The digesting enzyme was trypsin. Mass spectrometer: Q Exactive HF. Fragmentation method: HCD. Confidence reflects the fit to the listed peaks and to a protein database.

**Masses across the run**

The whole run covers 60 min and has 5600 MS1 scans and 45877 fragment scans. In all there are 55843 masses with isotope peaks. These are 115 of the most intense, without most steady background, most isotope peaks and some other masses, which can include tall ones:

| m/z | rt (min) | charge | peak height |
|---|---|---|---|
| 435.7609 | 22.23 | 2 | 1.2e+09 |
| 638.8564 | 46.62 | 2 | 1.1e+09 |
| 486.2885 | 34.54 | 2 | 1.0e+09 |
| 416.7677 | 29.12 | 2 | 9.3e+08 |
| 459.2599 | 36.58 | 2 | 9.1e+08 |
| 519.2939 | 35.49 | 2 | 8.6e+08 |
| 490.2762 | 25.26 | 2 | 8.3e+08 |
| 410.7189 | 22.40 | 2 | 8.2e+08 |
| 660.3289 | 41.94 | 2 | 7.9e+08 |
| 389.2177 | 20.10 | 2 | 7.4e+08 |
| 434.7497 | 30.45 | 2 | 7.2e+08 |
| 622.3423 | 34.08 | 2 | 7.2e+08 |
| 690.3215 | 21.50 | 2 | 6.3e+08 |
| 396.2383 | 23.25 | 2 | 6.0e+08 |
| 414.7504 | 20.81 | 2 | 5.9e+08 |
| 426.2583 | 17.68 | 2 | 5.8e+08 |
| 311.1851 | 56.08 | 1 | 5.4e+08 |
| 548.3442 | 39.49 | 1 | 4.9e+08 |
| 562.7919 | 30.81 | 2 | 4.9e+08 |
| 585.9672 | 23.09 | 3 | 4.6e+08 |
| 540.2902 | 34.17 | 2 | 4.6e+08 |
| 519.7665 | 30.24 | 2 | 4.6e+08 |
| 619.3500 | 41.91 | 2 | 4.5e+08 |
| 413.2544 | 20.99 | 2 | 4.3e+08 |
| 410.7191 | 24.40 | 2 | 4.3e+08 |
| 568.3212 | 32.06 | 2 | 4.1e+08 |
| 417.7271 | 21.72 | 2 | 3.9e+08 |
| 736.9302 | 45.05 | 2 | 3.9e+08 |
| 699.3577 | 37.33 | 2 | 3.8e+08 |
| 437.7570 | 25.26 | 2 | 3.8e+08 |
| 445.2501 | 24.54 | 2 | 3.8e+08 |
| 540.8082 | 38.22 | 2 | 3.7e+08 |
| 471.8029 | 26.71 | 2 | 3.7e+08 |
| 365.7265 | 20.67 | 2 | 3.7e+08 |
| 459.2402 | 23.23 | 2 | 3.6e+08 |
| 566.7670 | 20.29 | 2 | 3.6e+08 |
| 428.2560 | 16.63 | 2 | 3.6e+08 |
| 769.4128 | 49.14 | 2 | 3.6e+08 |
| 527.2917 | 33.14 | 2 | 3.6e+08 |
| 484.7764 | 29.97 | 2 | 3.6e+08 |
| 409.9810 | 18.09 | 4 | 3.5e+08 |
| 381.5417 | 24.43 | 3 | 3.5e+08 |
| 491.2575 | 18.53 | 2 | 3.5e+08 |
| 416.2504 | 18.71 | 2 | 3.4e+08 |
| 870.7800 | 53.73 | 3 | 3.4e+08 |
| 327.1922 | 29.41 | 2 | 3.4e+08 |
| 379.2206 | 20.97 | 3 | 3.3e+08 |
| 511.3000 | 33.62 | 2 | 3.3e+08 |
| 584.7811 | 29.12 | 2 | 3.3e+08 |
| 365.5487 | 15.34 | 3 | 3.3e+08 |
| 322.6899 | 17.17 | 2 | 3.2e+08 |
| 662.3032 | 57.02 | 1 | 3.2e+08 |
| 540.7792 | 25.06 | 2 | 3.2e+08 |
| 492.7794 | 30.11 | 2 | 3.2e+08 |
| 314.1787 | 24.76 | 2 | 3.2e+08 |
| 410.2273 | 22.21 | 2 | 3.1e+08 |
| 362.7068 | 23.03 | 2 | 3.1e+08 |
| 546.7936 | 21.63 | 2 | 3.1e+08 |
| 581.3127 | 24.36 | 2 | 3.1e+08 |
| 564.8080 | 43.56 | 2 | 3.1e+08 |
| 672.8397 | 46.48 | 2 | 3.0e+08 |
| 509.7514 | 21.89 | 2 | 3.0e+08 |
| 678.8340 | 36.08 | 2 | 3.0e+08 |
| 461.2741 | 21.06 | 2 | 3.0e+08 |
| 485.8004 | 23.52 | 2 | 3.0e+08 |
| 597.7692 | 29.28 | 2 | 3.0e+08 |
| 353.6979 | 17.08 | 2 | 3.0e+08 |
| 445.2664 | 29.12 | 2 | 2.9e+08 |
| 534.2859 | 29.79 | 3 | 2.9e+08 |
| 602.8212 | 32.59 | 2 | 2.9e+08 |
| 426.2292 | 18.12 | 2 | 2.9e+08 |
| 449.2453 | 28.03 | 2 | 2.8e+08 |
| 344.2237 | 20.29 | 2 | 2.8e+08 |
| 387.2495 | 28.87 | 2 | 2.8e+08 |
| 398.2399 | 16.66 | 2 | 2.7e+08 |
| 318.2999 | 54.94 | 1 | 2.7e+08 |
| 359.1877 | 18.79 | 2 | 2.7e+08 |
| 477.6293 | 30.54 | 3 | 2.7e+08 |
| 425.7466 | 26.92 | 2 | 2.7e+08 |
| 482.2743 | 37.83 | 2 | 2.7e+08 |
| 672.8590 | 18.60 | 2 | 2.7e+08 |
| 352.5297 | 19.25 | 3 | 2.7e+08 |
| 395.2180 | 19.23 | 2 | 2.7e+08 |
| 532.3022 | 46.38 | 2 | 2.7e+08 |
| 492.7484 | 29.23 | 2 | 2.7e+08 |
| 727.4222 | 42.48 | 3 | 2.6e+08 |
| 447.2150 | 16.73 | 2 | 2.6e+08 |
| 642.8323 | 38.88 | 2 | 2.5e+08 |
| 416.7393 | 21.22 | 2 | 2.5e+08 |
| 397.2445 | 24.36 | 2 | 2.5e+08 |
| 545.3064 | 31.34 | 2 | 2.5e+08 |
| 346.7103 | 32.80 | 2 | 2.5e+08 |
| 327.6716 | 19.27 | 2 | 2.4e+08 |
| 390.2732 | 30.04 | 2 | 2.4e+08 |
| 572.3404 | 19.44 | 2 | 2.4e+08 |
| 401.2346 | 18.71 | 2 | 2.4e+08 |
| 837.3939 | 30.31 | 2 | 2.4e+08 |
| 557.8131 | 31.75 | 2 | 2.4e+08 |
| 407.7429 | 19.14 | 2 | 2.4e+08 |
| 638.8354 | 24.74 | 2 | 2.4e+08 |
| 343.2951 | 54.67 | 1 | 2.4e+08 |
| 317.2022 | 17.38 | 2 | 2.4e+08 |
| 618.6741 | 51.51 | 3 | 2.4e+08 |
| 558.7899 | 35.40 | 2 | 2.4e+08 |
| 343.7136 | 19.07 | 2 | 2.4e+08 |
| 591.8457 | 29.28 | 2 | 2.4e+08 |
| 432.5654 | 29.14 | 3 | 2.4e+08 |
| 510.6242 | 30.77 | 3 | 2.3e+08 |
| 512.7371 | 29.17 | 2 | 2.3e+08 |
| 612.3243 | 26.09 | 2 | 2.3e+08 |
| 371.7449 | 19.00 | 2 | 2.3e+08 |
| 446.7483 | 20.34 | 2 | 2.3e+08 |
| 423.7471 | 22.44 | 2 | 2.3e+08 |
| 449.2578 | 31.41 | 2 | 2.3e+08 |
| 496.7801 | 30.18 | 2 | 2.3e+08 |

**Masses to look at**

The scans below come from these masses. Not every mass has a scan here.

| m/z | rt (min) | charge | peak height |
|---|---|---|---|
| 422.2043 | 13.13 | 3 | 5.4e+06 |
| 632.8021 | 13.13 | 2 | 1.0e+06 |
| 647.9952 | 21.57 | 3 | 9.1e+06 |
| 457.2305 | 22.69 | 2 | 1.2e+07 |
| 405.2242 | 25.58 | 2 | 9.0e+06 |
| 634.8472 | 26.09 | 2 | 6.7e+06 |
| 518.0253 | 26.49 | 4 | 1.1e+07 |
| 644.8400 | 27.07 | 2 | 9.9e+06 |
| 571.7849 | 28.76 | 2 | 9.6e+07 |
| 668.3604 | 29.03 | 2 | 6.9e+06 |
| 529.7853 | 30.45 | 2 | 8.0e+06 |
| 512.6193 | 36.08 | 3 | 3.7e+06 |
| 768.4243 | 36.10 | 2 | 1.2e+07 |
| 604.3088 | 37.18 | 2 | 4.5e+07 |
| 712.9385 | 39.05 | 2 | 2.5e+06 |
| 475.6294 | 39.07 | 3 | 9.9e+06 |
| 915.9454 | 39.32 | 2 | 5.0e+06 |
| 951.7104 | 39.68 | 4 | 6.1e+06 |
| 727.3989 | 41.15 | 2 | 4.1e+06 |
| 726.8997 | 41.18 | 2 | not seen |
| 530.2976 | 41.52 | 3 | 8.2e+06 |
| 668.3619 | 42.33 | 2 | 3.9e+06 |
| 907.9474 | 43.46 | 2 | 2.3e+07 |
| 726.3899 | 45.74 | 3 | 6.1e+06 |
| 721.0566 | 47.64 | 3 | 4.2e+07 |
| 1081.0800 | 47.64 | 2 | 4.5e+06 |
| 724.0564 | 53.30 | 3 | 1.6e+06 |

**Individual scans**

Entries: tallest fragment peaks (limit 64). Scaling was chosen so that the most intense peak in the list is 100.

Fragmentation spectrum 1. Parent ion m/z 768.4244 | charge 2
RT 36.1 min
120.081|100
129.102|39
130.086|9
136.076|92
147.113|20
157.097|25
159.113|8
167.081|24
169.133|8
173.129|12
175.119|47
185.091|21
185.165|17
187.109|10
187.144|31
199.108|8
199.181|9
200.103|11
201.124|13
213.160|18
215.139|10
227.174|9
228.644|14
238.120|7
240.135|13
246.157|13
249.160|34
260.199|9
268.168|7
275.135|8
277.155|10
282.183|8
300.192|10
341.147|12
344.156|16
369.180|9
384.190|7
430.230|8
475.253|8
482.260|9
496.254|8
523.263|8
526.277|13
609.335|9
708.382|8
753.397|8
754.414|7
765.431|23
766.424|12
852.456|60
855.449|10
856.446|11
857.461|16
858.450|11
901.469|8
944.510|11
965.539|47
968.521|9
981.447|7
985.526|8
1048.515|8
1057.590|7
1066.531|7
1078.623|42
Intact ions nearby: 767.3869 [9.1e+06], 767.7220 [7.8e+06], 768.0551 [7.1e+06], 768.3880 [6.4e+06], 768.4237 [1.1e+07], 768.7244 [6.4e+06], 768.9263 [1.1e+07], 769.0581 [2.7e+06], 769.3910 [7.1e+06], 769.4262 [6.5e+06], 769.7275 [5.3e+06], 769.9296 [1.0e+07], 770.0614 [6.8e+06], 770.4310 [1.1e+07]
Peak identities:
175.119,y1 +R
246.157,y2 +A
496.254,y4 +YS
609.335,y5 +I
765.431,y7 +GV
852.456,y8 +S
965.539,y9 +I
1078.623,y10 +L
157.097,b2 +VG
341.147,b4-H2O
129.102,a2
282.183,internal SVL-H2O
300.192,internal SVL
136.076,immonium Y
Leading candidate: VGDSVLISGVIYSAR
Conf.: very strong

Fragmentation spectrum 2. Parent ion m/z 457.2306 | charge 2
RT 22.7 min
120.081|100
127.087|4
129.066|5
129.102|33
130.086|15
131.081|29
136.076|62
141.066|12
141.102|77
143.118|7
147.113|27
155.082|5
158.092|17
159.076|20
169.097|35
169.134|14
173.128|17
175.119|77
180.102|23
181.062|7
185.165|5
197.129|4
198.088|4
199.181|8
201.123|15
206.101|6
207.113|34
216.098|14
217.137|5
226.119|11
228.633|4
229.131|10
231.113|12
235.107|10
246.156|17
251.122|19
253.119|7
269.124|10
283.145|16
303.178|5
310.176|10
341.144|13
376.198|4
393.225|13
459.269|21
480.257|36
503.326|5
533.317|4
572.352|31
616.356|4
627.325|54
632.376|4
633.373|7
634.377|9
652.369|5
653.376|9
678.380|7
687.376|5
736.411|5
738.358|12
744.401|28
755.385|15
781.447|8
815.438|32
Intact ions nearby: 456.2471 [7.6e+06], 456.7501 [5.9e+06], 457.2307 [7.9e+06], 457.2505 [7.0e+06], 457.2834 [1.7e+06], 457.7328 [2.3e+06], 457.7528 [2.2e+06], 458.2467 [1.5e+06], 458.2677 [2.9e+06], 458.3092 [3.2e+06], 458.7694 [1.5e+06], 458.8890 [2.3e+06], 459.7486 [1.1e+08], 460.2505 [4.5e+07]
Peak identities:
175.119,y1 +R
246.156,y2 +A
393.225,y3 +F
480.257,y4 +S
627.325,y5 +F
755.385,y6 +Q
159.076,b2 +AS
158.092,y1-NH3
229.131,y2-NH3
376.198,y3-NH3
738.358,y6-NH3
141.066,b2-H2O
269.124,b3-H2O
131.081,a2
120.081,immonium F
Leading candidate: ASQFSFAR
Conf.: very strong

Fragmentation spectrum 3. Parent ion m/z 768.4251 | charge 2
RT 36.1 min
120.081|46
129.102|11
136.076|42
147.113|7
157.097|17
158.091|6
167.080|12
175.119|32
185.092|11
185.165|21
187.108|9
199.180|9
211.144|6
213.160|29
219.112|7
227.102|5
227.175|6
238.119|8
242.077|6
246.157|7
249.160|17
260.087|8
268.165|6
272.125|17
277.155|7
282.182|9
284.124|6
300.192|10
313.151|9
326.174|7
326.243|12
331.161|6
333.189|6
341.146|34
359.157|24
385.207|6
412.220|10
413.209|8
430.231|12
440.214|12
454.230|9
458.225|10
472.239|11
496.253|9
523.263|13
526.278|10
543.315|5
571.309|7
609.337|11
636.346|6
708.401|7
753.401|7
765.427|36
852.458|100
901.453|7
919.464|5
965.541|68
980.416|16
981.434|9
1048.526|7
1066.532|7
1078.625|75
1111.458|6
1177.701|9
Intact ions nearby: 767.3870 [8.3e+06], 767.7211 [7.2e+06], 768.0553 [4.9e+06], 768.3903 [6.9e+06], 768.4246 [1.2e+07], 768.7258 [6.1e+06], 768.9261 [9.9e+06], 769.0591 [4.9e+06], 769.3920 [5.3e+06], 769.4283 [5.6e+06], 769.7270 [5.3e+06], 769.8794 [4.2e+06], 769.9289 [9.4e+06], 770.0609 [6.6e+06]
The same precursor as scan 1 and at about the same time. Recurring here: that scan's y1, y2, y4, y5, y7, y8, y9 and y10.
Peak identities:
175.119,y1 +R
246.157,y2 +A
333.189,y3 +S
496.253,y4 +Y
609.337,y5 +I
708.401,y6 +V
765.427,y7 +G
852.458,y8 +S
965.541,y9 +I
1078.625,y10 +L
1177.701,y11 +V
157.097,b2 +VG
272.125,b3 +D
359.157,b4 +S
458.225,b5 +V
571.309,b6 +L
158.091,y1-NH3
341.146,b4-H2O
440.214,b5-H2O
129.102,a2
331.161,a4
430.231,a5
543.315,a6
185.165,internal VL-CO
187.108,internal SV
199.180,internal LI-CO
213.160,internal VL
227.175,internal LI
242.077,internal GDS-H2O
260.087,internal GDS
282.182,internal SVL-H2O
300.192,internal SVL
326.243,internal VLI
136.076,immonium Y
Leading candidate: VGDSVLISGVIYSAR
Conf.: very strong
Probably co-isolated: YLLGHTFSFPSAQTNIYNAR/3 at m/z 767.39, with b2 277.155, y4 523.263, y5 636.346, b8 919.464, b9 1066.532

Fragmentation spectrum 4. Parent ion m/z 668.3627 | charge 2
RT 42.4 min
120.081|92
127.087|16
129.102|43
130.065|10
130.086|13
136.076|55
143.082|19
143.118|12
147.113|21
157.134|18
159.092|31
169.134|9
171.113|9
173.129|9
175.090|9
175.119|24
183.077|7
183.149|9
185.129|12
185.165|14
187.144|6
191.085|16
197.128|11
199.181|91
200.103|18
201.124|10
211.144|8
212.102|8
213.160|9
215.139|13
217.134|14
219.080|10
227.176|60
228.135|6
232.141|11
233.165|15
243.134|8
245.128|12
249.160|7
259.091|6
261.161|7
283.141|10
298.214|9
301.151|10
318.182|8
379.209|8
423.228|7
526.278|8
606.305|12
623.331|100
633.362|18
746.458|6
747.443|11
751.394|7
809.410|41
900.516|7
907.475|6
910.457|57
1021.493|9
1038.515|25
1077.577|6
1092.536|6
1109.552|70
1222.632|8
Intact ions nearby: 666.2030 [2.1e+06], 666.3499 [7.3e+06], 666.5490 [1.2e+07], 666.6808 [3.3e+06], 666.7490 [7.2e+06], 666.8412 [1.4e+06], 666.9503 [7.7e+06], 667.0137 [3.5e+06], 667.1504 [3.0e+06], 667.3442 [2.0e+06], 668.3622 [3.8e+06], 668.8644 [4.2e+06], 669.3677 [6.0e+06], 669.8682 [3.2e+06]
Peak identities:
175.119,y1 +R
232.141,y2 +G
379.209,y3 +F
526.278,y4 +F
623.331,y5 +P
809.410,y6 +W
910.457,y7 +T
1038.515,y8 +Q
1109.552,y9 +A
1222.632,y10 +L
227.176,b2 +IL
298.214,b3 +A
606.305,y5-NH3
1021.493,y8-NH3
1092.536,y9-NH3
199.181,a2
157.134,internal LA-CO
185.129,internal LA
200.103,internal AQ
217.134,internal PF-CO
245.128,internal PF
283.141,internal AQT-H2O
301.151,internal AQT
120.081,immonium F
159.092,immonium W
Leading candidate: ILAQTWPFFGR
Conf.: very strong

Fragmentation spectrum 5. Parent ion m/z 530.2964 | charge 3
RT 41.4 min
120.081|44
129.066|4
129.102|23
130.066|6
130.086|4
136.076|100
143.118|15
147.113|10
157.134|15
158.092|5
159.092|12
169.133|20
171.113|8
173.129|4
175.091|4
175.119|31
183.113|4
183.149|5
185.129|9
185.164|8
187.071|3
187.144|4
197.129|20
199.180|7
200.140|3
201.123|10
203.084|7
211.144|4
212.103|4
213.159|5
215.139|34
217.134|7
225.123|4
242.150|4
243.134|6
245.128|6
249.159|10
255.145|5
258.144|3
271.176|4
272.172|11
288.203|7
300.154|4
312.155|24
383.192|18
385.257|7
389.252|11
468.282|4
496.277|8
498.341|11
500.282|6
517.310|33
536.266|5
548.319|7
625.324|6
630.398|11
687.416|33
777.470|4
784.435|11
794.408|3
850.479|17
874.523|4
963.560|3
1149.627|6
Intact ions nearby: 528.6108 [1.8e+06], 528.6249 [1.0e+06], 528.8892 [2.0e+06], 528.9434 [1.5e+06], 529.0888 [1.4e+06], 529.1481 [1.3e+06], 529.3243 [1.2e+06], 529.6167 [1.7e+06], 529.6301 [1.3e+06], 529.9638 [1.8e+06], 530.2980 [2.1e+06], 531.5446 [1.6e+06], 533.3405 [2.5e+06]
Peak identities: -
Leading candidate: unassigned

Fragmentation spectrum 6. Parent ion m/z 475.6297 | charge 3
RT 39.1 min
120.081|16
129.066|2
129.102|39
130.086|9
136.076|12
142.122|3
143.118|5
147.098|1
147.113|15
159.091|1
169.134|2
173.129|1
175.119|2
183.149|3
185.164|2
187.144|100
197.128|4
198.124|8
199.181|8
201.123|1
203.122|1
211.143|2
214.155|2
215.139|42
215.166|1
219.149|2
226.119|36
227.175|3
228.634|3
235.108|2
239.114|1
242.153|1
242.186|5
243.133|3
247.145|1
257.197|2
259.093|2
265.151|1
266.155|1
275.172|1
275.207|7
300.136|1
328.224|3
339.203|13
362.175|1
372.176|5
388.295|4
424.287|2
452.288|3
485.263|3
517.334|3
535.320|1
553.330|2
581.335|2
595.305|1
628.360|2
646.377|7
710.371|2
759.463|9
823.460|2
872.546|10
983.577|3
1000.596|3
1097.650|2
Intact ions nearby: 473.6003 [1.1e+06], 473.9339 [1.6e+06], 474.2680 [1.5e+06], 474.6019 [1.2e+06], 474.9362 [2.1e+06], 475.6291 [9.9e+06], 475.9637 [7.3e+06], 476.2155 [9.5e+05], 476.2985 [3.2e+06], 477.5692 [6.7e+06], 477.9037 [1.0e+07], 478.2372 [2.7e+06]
Peak identities:
147.113,y1 +K
275.207,y2 +K
388.295,y3 +L
517.334,y4 +E
646.377,y5 +E
759.463,y6 +I
872.546,y7 +I
1000.596,y8 +Q
1097.650,y9 +P
215.139,b2 +TL
328.224,b3 +I
553.330,b5 +PQ
129.102,y1-H2O
130.086,y1-NH3
257.197,y2-H2O
628.360,y5-H2O
983.577,y8-NH3
197.128,b2-H2O
535.320,b5-H2O
187.144,a2
183.149,internal IP-CO
198.124,internal PQ-CO
199.181,internal LI-CO
211.143,internal IP
226.119,internal PQ
227.175,internal LI
242.186,internal LK
243.133,internal IE
259.093,internal EE
339.203,internal IPQ
372.176,internal IEE
452.288,internal LIPQ
485.263,internal IIEE
710.371,internal PQIIEE
Leading candidate: TLIPQIIEELKK
Conf.: very strong

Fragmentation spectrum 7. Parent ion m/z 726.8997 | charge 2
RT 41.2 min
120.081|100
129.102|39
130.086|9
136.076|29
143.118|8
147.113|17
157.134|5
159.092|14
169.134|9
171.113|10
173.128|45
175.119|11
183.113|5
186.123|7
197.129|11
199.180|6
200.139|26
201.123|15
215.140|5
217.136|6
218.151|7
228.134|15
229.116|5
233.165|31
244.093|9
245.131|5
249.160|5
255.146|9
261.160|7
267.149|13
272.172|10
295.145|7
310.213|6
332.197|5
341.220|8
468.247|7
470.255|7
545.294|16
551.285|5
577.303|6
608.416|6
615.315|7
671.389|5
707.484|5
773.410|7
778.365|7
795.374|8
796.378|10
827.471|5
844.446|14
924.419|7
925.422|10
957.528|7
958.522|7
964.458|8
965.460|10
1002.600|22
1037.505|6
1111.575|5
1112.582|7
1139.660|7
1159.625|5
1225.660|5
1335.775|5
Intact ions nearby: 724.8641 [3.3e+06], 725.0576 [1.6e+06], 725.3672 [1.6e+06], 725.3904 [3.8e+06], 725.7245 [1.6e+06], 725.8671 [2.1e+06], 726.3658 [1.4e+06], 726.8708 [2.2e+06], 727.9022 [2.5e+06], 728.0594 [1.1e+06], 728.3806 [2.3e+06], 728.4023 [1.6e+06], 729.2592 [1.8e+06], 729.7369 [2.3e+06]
Peak identities:
147.113,y1 +K
551.285,y5
1111.575,y10
228.134,b2 +NL
341.220,b3 +L
129.102,y1-H2O
130.086,y1-NH3
200.139,a2
120.081,immonium F
136.076,immonium Y
1112.582,y10 iso1
Leading candidate: NLLYNGLIEAGFK as its M+1 isotope
Conf.: weak

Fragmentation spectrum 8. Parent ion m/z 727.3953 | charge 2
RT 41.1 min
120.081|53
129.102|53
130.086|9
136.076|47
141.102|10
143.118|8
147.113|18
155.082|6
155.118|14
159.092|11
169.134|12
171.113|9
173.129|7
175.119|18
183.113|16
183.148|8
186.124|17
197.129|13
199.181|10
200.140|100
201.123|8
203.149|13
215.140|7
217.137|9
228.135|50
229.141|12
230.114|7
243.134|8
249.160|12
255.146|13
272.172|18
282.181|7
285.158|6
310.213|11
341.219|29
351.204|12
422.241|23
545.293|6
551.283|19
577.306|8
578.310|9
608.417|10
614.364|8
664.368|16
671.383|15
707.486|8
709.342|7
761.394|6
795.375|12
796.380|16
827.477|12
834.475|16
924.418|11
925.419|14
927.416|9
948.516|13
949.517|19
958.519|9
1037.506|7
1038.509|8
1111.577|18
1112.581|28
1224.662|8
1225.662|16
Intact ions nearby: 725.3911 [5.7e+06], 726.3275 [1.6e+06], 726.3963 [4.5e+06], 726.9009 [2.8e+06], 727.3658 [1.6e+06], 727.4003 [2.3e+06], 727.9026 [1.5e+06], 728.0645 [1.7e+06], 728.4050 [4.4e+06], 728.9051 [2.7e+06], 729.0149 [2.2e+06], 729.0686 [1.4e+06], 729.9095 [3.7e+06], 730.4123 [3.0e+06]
Peak identities:
147.113,y1 +K
351.204,y3 +GF
422.241,y4 +A
551.283,y5 +E
664.368,y6 +I
834.475,y8 +GL
948.516,y9 +N
1111.577,y10 +Y
1224.662,y11 +L
228.135,b2 +NL
341.219,b3 +L
129.102,y1-H2O
130.086,y1-NH3
200.140,a2
143.118,internal GL-CO
171.113,internal GL
215.140,internal IE-CO
243.134,internal IE
285.158,internal NGL
120.081,immonium F
136.076,immonium Y
949.517,y9 iso1
1112.581,y10 iso1
1225.662,y11 iso1
Leading candidate: NLLYNGLIEAGFK as its M+2 isotope
Conf.: weak
Lower-ranked matches: NLLYN[Deamidated]GLIEAGFK as its M+1 isotope (very weak)
The 1 Da shift has two readings: isotope or deamidation.

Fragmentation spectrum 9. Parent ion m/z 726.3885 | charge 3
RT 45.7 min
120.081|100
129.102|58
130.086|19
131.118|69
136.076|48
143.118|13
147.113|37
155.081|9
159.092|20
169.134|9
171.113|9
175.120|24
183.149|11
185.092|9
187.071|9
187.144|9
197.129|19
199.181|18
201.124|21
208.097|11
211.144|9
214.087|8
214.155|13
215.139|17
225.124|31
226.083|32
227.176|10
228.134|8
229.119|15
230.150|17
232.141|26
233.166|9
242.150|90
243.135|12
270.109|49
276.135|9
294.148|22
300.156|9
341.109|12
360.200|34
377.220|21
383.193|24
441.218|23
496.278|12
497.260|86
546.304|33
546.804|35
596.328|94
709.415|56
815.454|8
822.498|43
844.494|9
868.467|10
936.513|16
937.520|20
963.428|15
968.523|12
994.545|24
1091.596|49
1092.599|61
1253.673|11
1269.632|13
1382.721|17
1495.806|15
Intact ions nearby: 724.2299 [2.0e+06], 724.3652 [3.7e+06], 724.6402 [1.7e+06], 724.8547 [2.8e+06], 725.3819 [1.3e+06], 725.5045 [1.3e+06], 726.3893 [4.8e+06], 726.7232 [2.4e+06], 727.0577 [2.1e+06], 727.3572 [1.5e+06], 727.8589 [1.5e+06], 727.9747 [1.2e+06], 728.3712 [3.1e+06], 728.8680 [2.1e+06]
Peak identities:
147.113,y1 +K
294.148,y2 +M[Oxidation]
441.218,y3 +F
968.523,y16^2+
242.150,b2 +LQ
129.102,y1-H2O
130.086,y1-NH3
230.150,y2-CH4SO
377.220,y3-CH4SO
936.513,y16-CH4SO^2+
225.124,b2-NH3
214.155,a2
300.156,internal LEG
120.081,immonium F
Leading candidate: LQLEGEIEALREELIFM[Oxidation]K
Conf.: weak

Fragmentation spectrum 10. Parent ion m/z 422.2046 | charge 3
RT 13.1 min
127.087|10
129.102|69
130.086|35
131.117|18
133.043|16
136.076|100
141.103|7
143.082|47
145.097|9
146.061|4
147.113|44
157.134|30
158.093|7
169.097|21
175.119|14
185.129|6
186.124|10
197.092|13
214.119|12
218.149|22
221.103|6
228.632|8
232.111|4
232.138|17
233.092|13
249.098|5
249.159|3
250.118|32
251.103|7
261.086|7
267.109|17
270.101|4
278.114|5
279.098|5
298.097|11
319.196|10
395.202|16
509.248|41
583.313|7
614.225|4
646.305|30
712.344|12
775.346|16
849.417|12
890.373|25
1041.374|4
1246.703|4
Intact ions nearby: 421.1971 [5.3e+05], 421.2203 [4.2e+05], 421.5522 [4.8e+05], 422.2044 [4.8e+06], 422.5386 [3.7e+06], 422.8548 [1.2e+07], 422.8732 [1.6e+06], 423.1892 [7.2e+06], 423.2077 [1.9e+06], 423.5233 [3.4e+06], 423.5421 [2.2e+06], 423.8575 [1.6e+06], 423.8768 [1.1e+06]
Peak identities:
147.113,y1 +K
218.149,y2 +A
319.196,y3 +T
583.313,y5 +TY
712.344,y6 +E
849.417,y7 +H
143.082,b2 +AA
129.102,y1-H2O
130.086,y1-NH3
133.043,immonium C(cam)
136.076,immonium Y
Leading candidate: AALC[Carbamidomethyl]HETYTAK
Conf.: very strong

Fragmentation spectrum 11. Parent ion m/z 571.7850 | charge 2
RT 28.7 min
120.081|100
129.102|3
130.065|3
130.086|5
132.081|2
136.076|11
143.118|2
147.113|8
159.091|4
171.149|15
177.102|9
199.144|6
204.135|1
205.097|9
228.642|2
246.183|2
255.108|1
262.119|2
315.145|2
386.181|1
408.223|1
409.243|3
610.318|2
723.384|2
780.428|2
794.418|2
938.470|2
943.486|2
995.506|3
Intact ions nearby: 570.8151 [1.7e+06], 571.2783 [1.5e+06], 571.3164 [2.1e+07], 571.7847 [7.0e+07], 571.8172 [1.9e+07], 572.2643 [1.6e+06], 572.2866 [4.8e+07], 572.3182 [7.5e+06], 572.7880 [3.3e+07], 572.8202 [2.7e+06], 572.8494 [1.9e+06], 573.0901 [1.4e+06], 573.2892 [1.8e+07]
Peak identities:
147.113,y1 +K
246.183,y2 +V
409.243,y3 +Y
723.384,y5 +WQ
794.418,y6 +A
938.470,y8 +GS
995.506,y9 +G
205.097,b2 +FG
262.119,b3 +G
129.102,y1-H2O
130.086,y1-NH3
177.102,a2
315.145,internal WQ
386.181,internal AWQ
120.081,immonium F
136.076,immonium Y
159.091,immonium W
Leading candidate: FGGSAWQYVK
Conf.: very strong

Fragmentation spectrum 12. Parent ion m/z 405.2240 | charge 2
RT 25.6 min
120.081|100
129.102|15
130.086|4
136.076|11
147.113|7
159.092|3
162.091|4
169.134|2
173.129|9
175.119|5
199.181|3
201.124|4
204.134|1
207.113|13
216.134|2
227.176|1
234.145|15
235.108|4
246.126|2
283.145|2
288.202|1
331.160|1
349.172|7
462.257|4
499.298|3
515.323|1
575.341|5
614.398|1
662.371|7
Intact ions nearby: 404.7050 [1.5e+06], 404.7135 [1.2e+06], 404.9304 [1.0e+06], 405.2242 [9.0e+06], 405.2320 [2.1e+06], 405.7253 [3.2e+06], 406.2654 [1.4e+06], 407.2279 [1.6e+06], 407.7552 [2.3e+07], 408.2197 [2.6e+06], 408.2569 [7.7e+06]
Peak identities:
147.113,y1 +K
234.145,y2 +S
462.257,y4 +DI
575.341,y5 +I
662.371,y6 +S
235.108,b2 +FS
129.102,y1-H2O
130.086,y1-NH3
216.134,y2-H2O
207.113,a2
173.129,internal SI-CO
201.124,internal SI
120.081,immonium F
Leading candidate: FSIDISK
Conf.: strong

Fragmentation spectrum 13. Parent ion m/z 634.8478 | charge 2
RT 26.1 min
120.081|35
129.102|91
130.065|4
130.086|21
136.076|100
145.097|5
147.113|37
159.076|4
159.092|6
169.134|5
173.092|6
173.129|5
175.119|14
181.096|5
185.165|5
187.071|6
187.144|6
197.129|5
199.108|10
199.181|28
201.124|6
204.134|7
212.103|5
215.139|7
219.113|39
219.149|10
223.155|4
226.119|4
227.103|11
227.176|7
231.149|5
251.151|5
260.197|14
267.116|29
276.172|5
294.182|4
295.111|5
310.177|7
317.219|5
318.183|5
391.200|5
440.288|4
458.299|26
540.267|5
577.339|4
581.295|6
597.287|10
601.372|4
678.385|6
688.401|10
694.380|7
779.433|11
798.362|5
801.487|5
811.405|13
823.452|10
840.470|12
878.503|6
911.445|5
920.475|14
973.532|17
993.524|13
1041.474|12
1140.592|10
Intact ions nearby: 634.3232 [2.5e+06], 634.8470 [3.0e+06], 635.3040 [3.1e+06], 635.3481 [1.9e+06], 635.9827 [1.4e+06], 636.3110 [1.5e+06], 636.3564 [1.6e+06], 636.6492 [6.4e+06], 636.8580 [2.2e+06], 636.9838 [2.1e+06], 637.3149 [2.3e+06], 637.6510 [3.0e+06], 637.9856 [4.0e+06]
Peak identities:
147.113,y1 +K
260.197,y2 +L
458.299,y4 +PT
678.385,y6 +GY
779.433,y7 +T
878.503,y8 +V
993.524,y9 +D
1140.592,y10 +F
276.172,b2 +KF
391.200,b3 +D
811.405,b7
129.102,y1-H2O
130.086,y1-NH3
440.288,y4-H2O
120.081,immonium F
136.076,immonium Y
Leading candidate: KFDVTGYPTLK
Conf.: very strong

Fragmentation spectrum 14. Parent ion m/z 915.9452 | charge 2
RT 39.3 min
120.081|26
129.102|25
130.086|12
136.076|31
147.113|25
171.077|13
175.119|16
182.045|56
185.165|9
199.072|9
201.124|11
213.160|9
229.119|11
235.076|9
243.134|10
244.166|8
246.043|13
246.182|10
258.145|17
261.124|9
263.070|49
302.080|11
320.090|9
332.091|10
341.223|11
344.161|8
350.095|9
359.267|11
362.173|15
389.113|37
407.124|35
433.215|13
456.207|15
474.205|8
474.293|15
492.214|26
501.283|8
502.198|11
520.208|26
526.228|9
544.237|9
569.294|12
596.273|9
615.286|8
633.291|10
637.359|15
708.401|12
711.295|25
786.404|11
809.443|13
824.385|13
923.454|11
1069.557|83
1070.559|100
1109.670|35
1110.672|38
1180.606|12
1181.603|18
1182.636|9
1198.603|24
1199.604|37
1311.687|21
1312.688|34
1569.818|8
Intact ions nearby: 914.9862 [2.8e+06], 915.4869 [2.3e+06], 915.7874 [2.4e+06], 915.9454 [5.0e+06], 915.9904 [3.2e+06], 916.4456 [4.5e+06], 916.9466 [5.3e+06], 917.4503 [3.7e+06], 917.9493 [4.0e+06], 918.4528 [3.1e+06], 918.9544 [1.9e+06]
Peak identities:
147.113,y1 +K
246.182,y2 +V
359.267,y3 +L
474.293,y4 +D
637.359,y5 +Y
708.401,y6 +A
809.443,y7 +T
1069.557,y9 +PY
1198.603,y10 +E
1311.687,y11 +L
263.070,b2 +DM[Oxidation]
407.124,b4 +SG
520.208,b5 +L
633.291,b6 +L
129.102,y1-H2O
130.086,y1-NH3
199.072,b2-CH4SO
332.091,b3-H2O
389.113,b4-H2O
456.207,b5-CH4SO
502.198,b5-H2O
569.294,b6-CH4SO
615.286,b6-H2O
235.076,a2
492.214,a5
258.145,internal SGL
344.161,internal PYT-H2O
362.173,internal PYT
596.273,internal PYTAY
711.295,internal PYTAYD
136.076,immonium Y
1070.559,y9 iso1
Leading candidate: DM[Oxidation]SGLLEPYTAYDLVK
Conf.: very strong

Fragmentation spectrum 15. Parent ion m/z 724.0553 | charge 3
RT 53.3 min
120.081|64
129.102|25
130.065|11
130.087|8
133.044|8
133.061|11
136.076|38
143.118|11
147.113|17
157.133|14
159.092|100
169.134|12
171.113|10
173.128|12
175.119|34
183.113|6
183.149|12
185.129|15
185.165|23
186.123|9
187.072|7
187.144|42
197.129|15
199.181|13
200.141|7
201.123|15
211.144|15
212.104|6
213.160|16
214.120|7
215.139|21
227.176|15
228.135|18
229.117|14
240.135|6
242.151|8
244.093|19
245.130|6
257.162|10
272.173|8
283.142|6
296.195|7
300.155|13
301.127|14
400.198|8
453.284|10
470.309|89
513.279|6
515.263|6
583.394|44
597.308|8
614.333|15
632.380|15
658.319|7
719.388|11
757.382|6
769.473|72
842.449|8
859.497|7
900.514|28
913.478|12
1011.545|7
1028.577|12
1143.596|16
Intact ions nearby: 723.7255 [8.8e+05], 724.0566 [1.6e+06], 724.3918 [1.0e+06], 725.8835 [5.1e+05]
Peak identities:
175.119,y1 +R
470.309,y4 +PVV
583.394,y5 +L
769.473,y6 +W
900.514,y7 +M
1028.577,y8 +Q
1143.596,y9 +D
215.139,b2 +TL
515.263,b4 +WN
614.333,b5 +V
842.449,b7 +LD
913.478,b8 +A
257.162,y2-NH3
453.284,y4-NH3
1011.545,y8-NH3
197.129,b2-H2O
597.308,b5-NH3
187.144,a2
157.133,internal AI-CO
183.149,internal LP-CO
185.129,internal AI
185.165,internal VL-CO
186.123,internal NV-CO
187.072,internal DA
201.123,internal LD-CO
211.144,internal LP
213.160,internal VL
214.120,internal NV
229.117,internal LD
244.093,internal DQ
296.195,internal PVV
300.155,internal LDA
400.198,internal WNV
513.279,internal LWNV
159.092,immonium W
Leading candidate: TLWNVLDAIDQMWLPVVR as its M+1 isotope
Conf.: very strong

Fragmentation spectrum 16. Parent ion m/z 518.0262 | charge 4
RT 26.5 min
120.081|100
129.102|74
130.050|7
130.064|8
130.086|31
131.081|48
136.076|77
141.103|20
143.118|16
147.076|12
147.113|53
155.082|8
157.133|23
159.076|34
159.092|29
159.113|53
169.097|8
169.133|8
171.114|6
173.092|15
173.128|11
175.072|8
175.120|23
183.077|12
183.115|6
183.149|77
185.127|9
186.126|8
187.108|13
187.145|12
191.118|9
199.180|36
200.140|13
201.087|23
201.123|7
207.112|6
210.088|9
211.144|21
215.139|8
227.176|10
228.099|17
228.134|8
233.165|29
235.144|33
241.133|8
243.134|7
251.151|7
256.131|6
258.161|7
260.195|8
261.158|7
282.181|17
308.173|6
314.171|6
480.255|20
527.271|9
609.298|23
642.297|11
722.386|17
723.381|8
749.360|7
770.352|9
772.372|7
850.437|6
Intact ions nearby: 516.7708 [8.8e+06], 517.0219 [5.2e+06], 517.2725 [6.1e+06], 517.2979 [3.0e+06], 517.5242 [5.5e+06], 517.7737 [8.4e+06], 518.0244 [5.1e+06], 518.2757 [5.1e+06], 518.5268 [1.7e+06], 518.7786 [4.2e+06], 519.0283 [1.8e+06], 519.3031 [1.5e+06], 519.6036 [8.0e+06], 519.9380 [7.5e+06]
Peak identities:
175.120,y1 +R
527.271,y5
642.297,y6 +D
770.352,y7 +Q
261.158,b2 +FI
233.165,a2
120.081,immonium F
Leading candidate: FIAKPC[Carbamidomethyl]AINLGIQDSGAHR as its M+1 isotope
Conf.: weak

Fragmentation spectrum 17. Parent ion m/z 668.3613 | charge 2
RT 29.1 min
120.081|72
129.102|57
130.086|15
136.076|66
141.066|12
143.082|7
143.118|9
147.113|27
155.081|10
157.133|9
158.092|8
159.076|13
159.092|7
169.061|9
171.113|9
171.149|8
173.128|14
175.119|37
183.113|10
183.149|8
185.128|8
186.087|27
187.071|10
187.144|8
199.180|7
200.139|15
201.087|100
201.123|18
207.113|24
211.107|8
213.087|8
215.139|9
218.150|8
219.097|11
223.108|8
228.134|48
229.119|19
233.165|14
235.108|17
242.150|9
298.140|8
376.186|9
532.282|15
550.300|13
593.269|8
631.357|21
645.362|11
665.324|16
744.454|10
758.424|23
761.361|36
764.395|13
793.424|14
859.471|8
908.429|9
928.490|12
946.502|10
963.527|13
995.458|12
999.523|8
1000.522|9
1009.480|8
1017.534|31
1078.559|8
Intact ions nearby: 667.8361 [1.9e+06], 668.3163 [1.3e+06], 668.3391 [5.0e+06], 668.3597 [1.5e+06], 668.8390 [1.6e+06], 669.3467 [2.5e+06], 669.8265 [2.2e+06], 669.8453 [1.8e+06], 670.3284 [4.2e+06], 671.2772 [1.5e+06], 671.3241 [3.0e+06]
Peak identities:
147.113,y1 +K
218.150,y2 +A
645.362,y6
235.108,b2 +YA
129.102,y1-H2O
130.086,y1-NH3
200.139,y2-H2O
201.123,y2-NH3
207.113,a2
136.076,immonium Y
Leading candidate: YAETLLINAEAK
Conf.: moderate

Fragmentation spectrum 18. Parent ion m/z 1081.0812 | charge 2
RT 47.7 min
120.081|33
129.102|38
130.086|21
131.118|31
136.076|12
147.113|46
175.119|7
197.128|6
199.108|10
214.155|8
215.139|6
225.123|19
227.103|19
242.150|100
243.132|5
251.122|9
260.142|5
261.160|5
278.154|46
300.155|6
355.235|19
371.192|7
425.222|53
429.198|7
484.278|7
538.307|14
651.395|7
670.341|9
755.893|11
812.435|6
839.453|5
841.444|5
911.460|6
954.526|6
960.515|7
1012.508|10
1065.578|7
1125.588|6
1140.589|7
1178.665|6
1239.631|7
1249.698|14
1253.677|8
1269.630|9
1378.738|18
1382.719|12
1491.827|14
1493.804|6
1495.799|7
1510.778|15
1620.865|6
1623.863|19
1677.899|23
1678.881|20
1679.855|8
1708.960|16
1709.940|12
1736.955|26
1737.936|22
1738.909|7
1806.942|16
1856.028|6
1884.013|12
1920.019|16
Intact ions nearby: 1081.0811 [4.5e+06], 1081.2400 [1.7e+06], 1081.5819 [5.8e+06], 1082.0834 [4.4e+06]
Peak identities:
147.113,y1 +K
278.154,y2 +M
425.222,y3 +F
538.307,y4 +I
651.395,y5 +L
1065.578,y8 +REE
1178.665,y9 +L
1249.698,y10 +A
1378.738,y11 +E
1491.827,y12 +I
1620.865,y13 +E
1677.899,y14 +G
839.453,y14^2+
1806.942,y15 +E
1920.019,y16 +L
960.515,y16^2+
242.150,b2 +LQ
355.235,b3 +L
484.278,b4 +E
670.341,b6 +GE
1510.778,b13
755.893,b13^2+
1623.863,b14 +L
812.435,b14^2+
1736.955,b15 +I
1884.013,b16 +F
129.102,y1-H2O
130.086,y1-NH3
260.142,y2-H2O
225.123,b2-NH3
214.155,a2
1708.960,a15
1856.028,a16
215.139,internal LE-CO
243.132,internal LE
261.160,internal IF
300.155,internal LEG
371.192,internal QLE
429.198,internal LEGE
120.081,immonium F
Leading candidate: LQLEGEIEALREELIFMK
Conf.: very strong

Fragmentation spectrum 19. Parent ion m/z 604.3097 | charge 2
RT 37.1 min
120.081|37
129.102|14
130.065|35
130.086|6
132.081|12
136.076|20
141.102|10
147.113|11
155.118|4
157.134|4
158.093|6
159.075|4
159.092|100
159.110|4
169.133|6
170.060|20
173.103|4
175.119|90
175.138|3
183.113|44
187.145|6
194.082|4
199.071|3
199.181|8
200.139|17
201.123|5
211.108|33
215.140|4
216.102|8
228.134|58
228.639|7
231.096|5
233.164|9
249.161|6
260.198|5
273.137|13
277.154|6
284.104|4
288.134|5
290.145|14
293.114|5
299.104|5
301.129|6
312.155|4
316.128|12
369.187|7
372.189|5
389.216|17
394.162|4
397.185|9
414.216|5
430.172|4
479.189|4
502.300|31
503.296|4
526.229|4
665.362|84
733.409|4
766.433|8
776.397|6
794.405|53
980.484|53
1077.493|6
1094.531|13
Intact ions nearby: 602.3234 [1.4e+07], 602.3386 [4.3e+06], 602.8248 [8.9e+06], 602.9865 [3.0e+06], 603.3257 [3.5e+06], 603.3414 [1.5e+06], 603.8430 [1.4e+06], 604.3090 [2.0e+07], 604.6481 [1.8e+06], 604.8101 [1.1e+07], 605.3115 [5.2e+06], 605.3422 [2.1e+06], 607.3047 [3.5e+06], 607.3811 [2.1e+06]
Peak identities:
175.119,y1 +R
290.145,y2 +D
389.216,y3 +V
502.300,y4 +L
665.362,y5 +Y
794.405,y6 +E
980.484,y7 +W
1094.531,y8 +N
228.134,b2 +LN
414.216,b3 +W
158.093,y1-NH3
372.189,y3-NH3
776.397,y6-H2O
1077.493,y8-NH3
211.108,b2-NH3
397.185,b3-NH3
526.229,b4-NH3
200.139,a2
249.161,internal YL-CO
273.137,internal NW-CO
277.154,internal YL
288.134,internal WE-CO
293.114,internal EY
301.129,internal NW
316.128,internal WE
430.172,internal NWE
136.076,immonium Y
159.092,immonium W
Leading candidate: LNWEYLVDR
Conf.: very strong

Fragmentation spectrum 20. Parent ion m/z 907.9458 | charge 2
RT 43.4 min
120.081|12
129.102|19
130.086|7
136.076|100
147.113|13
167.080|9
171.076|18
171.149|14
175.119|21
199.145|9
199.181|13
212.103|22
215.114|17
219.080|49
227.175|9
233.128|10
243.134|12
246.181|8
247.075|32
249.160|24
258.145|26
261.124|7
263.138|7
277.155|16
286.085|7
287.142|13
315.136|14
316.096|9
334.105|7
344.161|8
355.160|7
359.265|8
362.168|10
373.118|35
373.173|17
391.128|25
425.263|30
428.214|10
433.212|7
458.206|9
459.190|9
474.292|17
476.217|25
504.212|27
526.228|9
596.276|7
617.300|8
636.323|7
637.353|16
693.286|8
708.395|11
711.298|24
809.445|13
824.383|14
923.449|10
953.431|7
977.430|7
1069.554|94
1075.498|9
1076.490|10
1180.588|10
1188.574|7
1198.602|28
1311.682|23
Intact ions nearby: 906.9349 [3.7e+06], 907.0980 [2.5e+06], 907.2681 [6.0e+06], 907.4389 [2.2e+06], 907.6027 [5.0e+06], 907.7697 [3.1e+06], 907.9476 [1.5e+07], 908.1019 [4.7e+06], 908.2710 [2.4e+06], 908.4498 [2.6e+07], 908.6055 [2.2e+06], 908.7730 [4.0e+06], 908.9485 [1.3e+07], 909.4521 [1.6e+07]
Against scan 14, the neutral mass is about 16.00 Da lighter. The peaks in common include scan 14's y3, y4, y5, y6, y7, y9, y10 and y11. Shifted by that mass: scan 14's b2 to 247.075, b4 to 391.128, b5 to 504.212, b6 to 617.300.
Peak identities:
147.113,y1 +K
246.181,y2 +V
359.265,y3 +L
474.292,y4 +D
637.353,y5 +Y
708.395,y6 +A
809.445,y7 +T
1069.554,y9 +PY
1198.602,y10 +E
1311.682,y11 +L
247.075,b2 +DM
334.105,b3 +S
391.128,b4 +G
504.212,b5 +L
617.300,b6 +L
129.102,y1-H2O
130.086,y1-NH3
1180.588,y10-H2O
316.096,b3-H2O
373.118,b4-H2O
219.080,a2
476.217,a5
199.181,internal LL-CO
227.175,internal LL
233.128,internal PY-CO
243.134,internal LE
258.145,internal SGL
261.124,internal PY
344.161,internal PYT-H2O
362.168,internal PYT
711.298,internal PYTAYD
136.076,immonium Y
Leading candidate: DMSGLLEPYTAYDLVK
Conf.: very strong

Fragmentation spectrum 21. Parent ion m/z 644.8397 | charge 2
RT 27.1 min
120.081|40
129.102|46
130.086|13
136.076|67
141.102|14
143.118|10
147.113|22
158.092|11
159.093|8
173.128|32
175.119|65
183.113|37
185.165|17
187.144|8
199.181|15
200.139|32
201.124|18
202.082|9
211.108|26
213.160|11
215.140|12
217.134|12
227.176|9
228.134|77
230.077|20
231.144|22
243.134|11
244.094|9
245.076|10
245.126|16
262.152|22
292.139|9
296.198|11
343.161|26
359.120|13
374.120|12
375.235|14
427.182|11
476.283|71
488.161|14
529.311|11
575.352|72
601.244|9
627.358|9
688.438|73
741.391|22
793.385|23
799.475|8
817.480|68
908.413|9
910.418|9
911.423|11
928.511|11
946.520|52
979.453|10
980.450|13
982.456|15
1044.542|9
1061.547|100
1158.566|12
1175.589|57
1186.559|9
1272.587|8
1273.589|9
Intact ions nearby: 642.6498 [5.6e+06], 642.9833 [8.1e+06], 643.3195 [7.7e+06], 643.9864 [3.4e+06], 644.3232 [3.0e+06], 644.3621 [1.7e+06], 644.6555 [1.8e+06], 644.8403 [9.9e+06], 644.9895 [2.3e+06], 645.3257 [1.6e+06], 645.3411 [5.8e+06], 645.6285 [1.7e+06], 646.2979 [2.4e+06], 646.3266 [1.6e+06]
Peak identities:
175.119,y1 +R
262.152,y2 +S
375.235,y3 +I
476.283,y4 +T
575.352,y5 +V
688.438,y6 +L
817.480,y7 +E
946.520,y8 +E
1061.547,y9 +D
1175.589,y10 +N
228.134,b2 +IN
343.161,b3 +D
601.244,b5 +EE
158.092,y1-NH3
245.126,y2-NH3
799.475,y7-H2O
928.511,y8-H2O
1158.566,y10-NH3
211.108,b2-NH3
200.139,a2
173.128,internal VT-CO
183.113,internal VT-H2O
185.165,internal LV-CO
187.144,internal TI-CO
201.124,internal VT
202.082,internal ND-CO
213.160,internal LV
215.140,internal TI
230.077,internal ND
243.134,internal EL
245.076,internal DE
359.120,internal NDE
374.120,internal DEE
488.161,internal NDEE
Leading candidate: INDEELVTISR
Conf.: very strong

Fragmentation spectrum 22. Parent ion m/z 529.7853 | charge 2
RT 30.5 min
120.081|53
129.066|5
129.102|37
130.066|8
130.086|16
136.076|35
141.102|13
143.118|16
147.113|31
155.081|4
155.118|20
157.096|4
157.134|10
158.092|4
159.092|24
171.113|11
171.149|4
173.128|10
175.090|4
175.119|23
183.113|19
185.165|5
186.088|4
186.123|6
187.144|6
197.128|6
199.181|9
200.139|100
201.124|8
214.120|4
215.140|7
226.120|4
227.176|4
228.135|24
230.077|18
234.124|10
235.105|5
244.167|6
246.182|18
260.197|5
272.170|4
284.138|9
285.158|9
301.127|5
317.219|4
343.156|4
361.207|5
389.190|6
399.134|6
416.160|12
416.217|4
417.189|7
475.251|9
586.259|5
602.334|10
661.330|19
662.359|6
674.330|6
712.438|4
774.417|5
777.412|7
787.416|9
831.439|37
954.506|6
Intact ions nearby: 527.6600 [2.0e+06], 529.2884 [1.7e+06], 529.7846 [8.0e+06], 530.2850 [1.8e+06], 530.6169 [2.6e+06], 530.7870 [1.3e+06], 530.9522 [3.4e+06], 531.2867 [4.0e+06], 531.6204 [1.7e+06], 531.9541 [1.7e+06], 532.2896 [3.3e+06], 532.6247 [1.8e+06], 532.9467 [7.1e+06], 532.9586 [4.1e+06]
Peak identities:
147.113,y1 +K
246.182,y2 +V
361.207,y3 +D
475.251,y4 +N
661.330,y5 +W
774.417,y6 +I
831.439,y7 +G
416.217,y7^2+
228.135,b2 +NI
285.158,b3 +G
129.102,y1-H2O
130.086,y1-NH3
200.139,a2
416.160,internal WND
159.092,immonium W
Leading candidate: NIGIWNDVK
Conf.: very strong

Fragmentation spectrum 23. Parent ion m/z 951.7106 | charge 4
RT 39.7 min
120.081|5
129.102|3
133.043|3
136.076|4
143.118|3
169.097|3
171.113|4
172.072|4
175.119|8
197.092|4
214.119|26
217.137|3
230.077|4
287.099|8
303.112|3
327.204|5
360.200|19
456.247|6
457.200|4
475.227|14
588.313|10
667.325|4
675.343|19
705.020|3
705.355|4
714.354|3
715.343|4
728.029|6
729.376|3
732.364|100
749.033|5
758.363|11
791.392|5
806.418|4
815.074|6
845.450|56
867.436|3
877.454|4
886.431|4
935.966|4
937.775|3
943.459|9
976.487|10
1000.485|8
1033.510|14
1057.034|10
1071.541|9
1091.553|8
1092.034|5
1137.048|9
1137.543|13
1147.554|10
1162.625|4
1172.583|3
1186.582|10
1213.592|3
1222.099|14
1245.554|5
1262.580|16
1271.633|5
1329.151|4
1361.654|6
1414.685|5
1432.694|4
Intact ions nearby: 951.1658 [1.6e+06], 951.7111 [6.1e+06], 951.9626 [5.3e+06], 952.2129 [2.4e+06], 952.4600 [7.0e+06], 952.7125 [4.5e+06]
Peak identities:
175.119,y1 +R
360.200,y3 +AN
475.227,y4 +D
588.313,y5 +I
675.343,y6 +S
732.364,y7 +G
845.450,y8 +L
976.487,y9 +M
1033.510,y10 +G
1147.554,y11 +N
1262.580,y12 +D
1361.654,y13 +V
1432.694,y14 +A
214.119,b2 +VN
327.204,b3 +I
456.247,b4 +E
806.418,b7 +VNH
877.454,b8 +A
1162.625,b11 +TLA
729.376,b14^2+ +GHT
867.436,b16^2+ +FE
935.966,b17^2+ +H
1000.485,b18^2+ +E
667.325,b18^3+
1057.034,b19^2+ +L
705.020,b19^3+
1137.048,b20^2+ +C[Carbamidomethyl]
758.363,b20^3+
1186.582,b21^2+ +V
791.392,b21^3+
1222.099,b22^2+ +A
815.074,b22^3+
1271.633,b23^2+ +V
1329.151,b24^2+ +D
886.431,b24^3+
1414.685,b26^2+ +NG
943.459,b26^3+
714.354,y7-H2O
715.343,y7-NH3
1245.554,y12-NH3
197.092,b2-NH3
1213.592,b22-NH3^2+
143.118,internal VA-CO
171.113,internal VA
172.072,internal NG
230.077,internal DN
287.099,internal DNG
303.112,internal NGM
120.081,immonium F
133.043,immonium C(cam)
705.355,b19^3+ iso1
1137.543,b20^2+ iso1
Leading candidate: VNIEVNHATLAGHTFEHELC[Carbamidomethyl]VAVDNGMLGSIDANR
Conf.: very strong

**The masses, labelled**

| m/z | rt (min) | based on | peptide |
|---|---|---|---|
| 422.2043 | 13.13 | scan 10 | AALC[Carbamidomethyl]HETYTAK |
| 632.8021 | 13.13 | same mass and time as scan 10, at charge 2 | AALC[Carbamidomethyl]HETYTAK |
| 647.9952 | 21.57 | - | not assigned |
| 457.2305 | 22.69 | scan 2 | ASQFSFAR |
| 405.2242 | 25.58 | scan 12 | FSIDISK |
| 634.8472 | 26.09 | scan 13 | KFDVTGYPTLK |
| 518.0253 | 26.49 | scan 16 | FIAKPC[Carbamidomethyl]AINLGIQDSGAHR as its M+1 isotope (uncertain) |
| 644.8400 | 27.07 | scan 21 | INDEELVTISR |
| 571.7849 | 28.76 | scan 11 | FGGSAWQYVK |
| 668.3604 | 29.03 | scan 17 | YAETLLINAEAK (uncertain) |
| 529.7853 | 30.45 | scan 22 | NIGIWNDVK |
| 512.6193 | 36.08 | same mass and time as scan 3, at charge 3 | VGDSVLISGVIYSAR |
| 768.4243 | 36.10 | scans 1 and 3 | VGDSVLISGVIYSAR |
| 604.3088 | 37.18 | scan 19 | LNWEYLVDR |
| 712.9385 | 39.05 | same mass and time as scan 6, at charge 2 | TLIPQIIEELKK |
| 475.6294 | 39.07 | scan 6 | TLIPQIIEELKK |
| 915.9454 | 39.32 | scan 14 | DM[Oxidation]SGLLEPYTAYDLVK |
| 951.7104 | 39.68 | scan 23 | VNIEVNHATLAGHTFEHELC[Carbamidomethyl]VAVDNGMLGSIDANR |
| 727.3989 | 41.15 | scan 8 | NLLYNGLIEAGFK as its M+2 isotope (uncertain) |
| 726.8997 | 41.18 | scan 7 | NLLYNGLIEAGFK as its M+1 isotope (uncertain) |
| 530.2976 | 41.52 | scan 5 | not assigned |
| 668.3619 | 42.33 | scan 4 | ILAQTWPFFGR |
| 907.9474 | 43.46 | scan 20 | DMSGLLEPYTAYDLVK |
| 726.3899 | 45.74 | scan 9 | LQLEGEIEALREELIFM[Oxidation]K (uncertain) |
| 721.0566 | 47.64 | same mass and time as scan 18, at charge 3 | LQLEGEIEALREELIFMK |
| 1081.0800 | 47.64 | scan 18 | LQLEGEIEALREELIFMK |
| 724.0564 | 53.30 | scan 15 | TLWNVLDAIDQMWLPVVR as its M+1 isotope |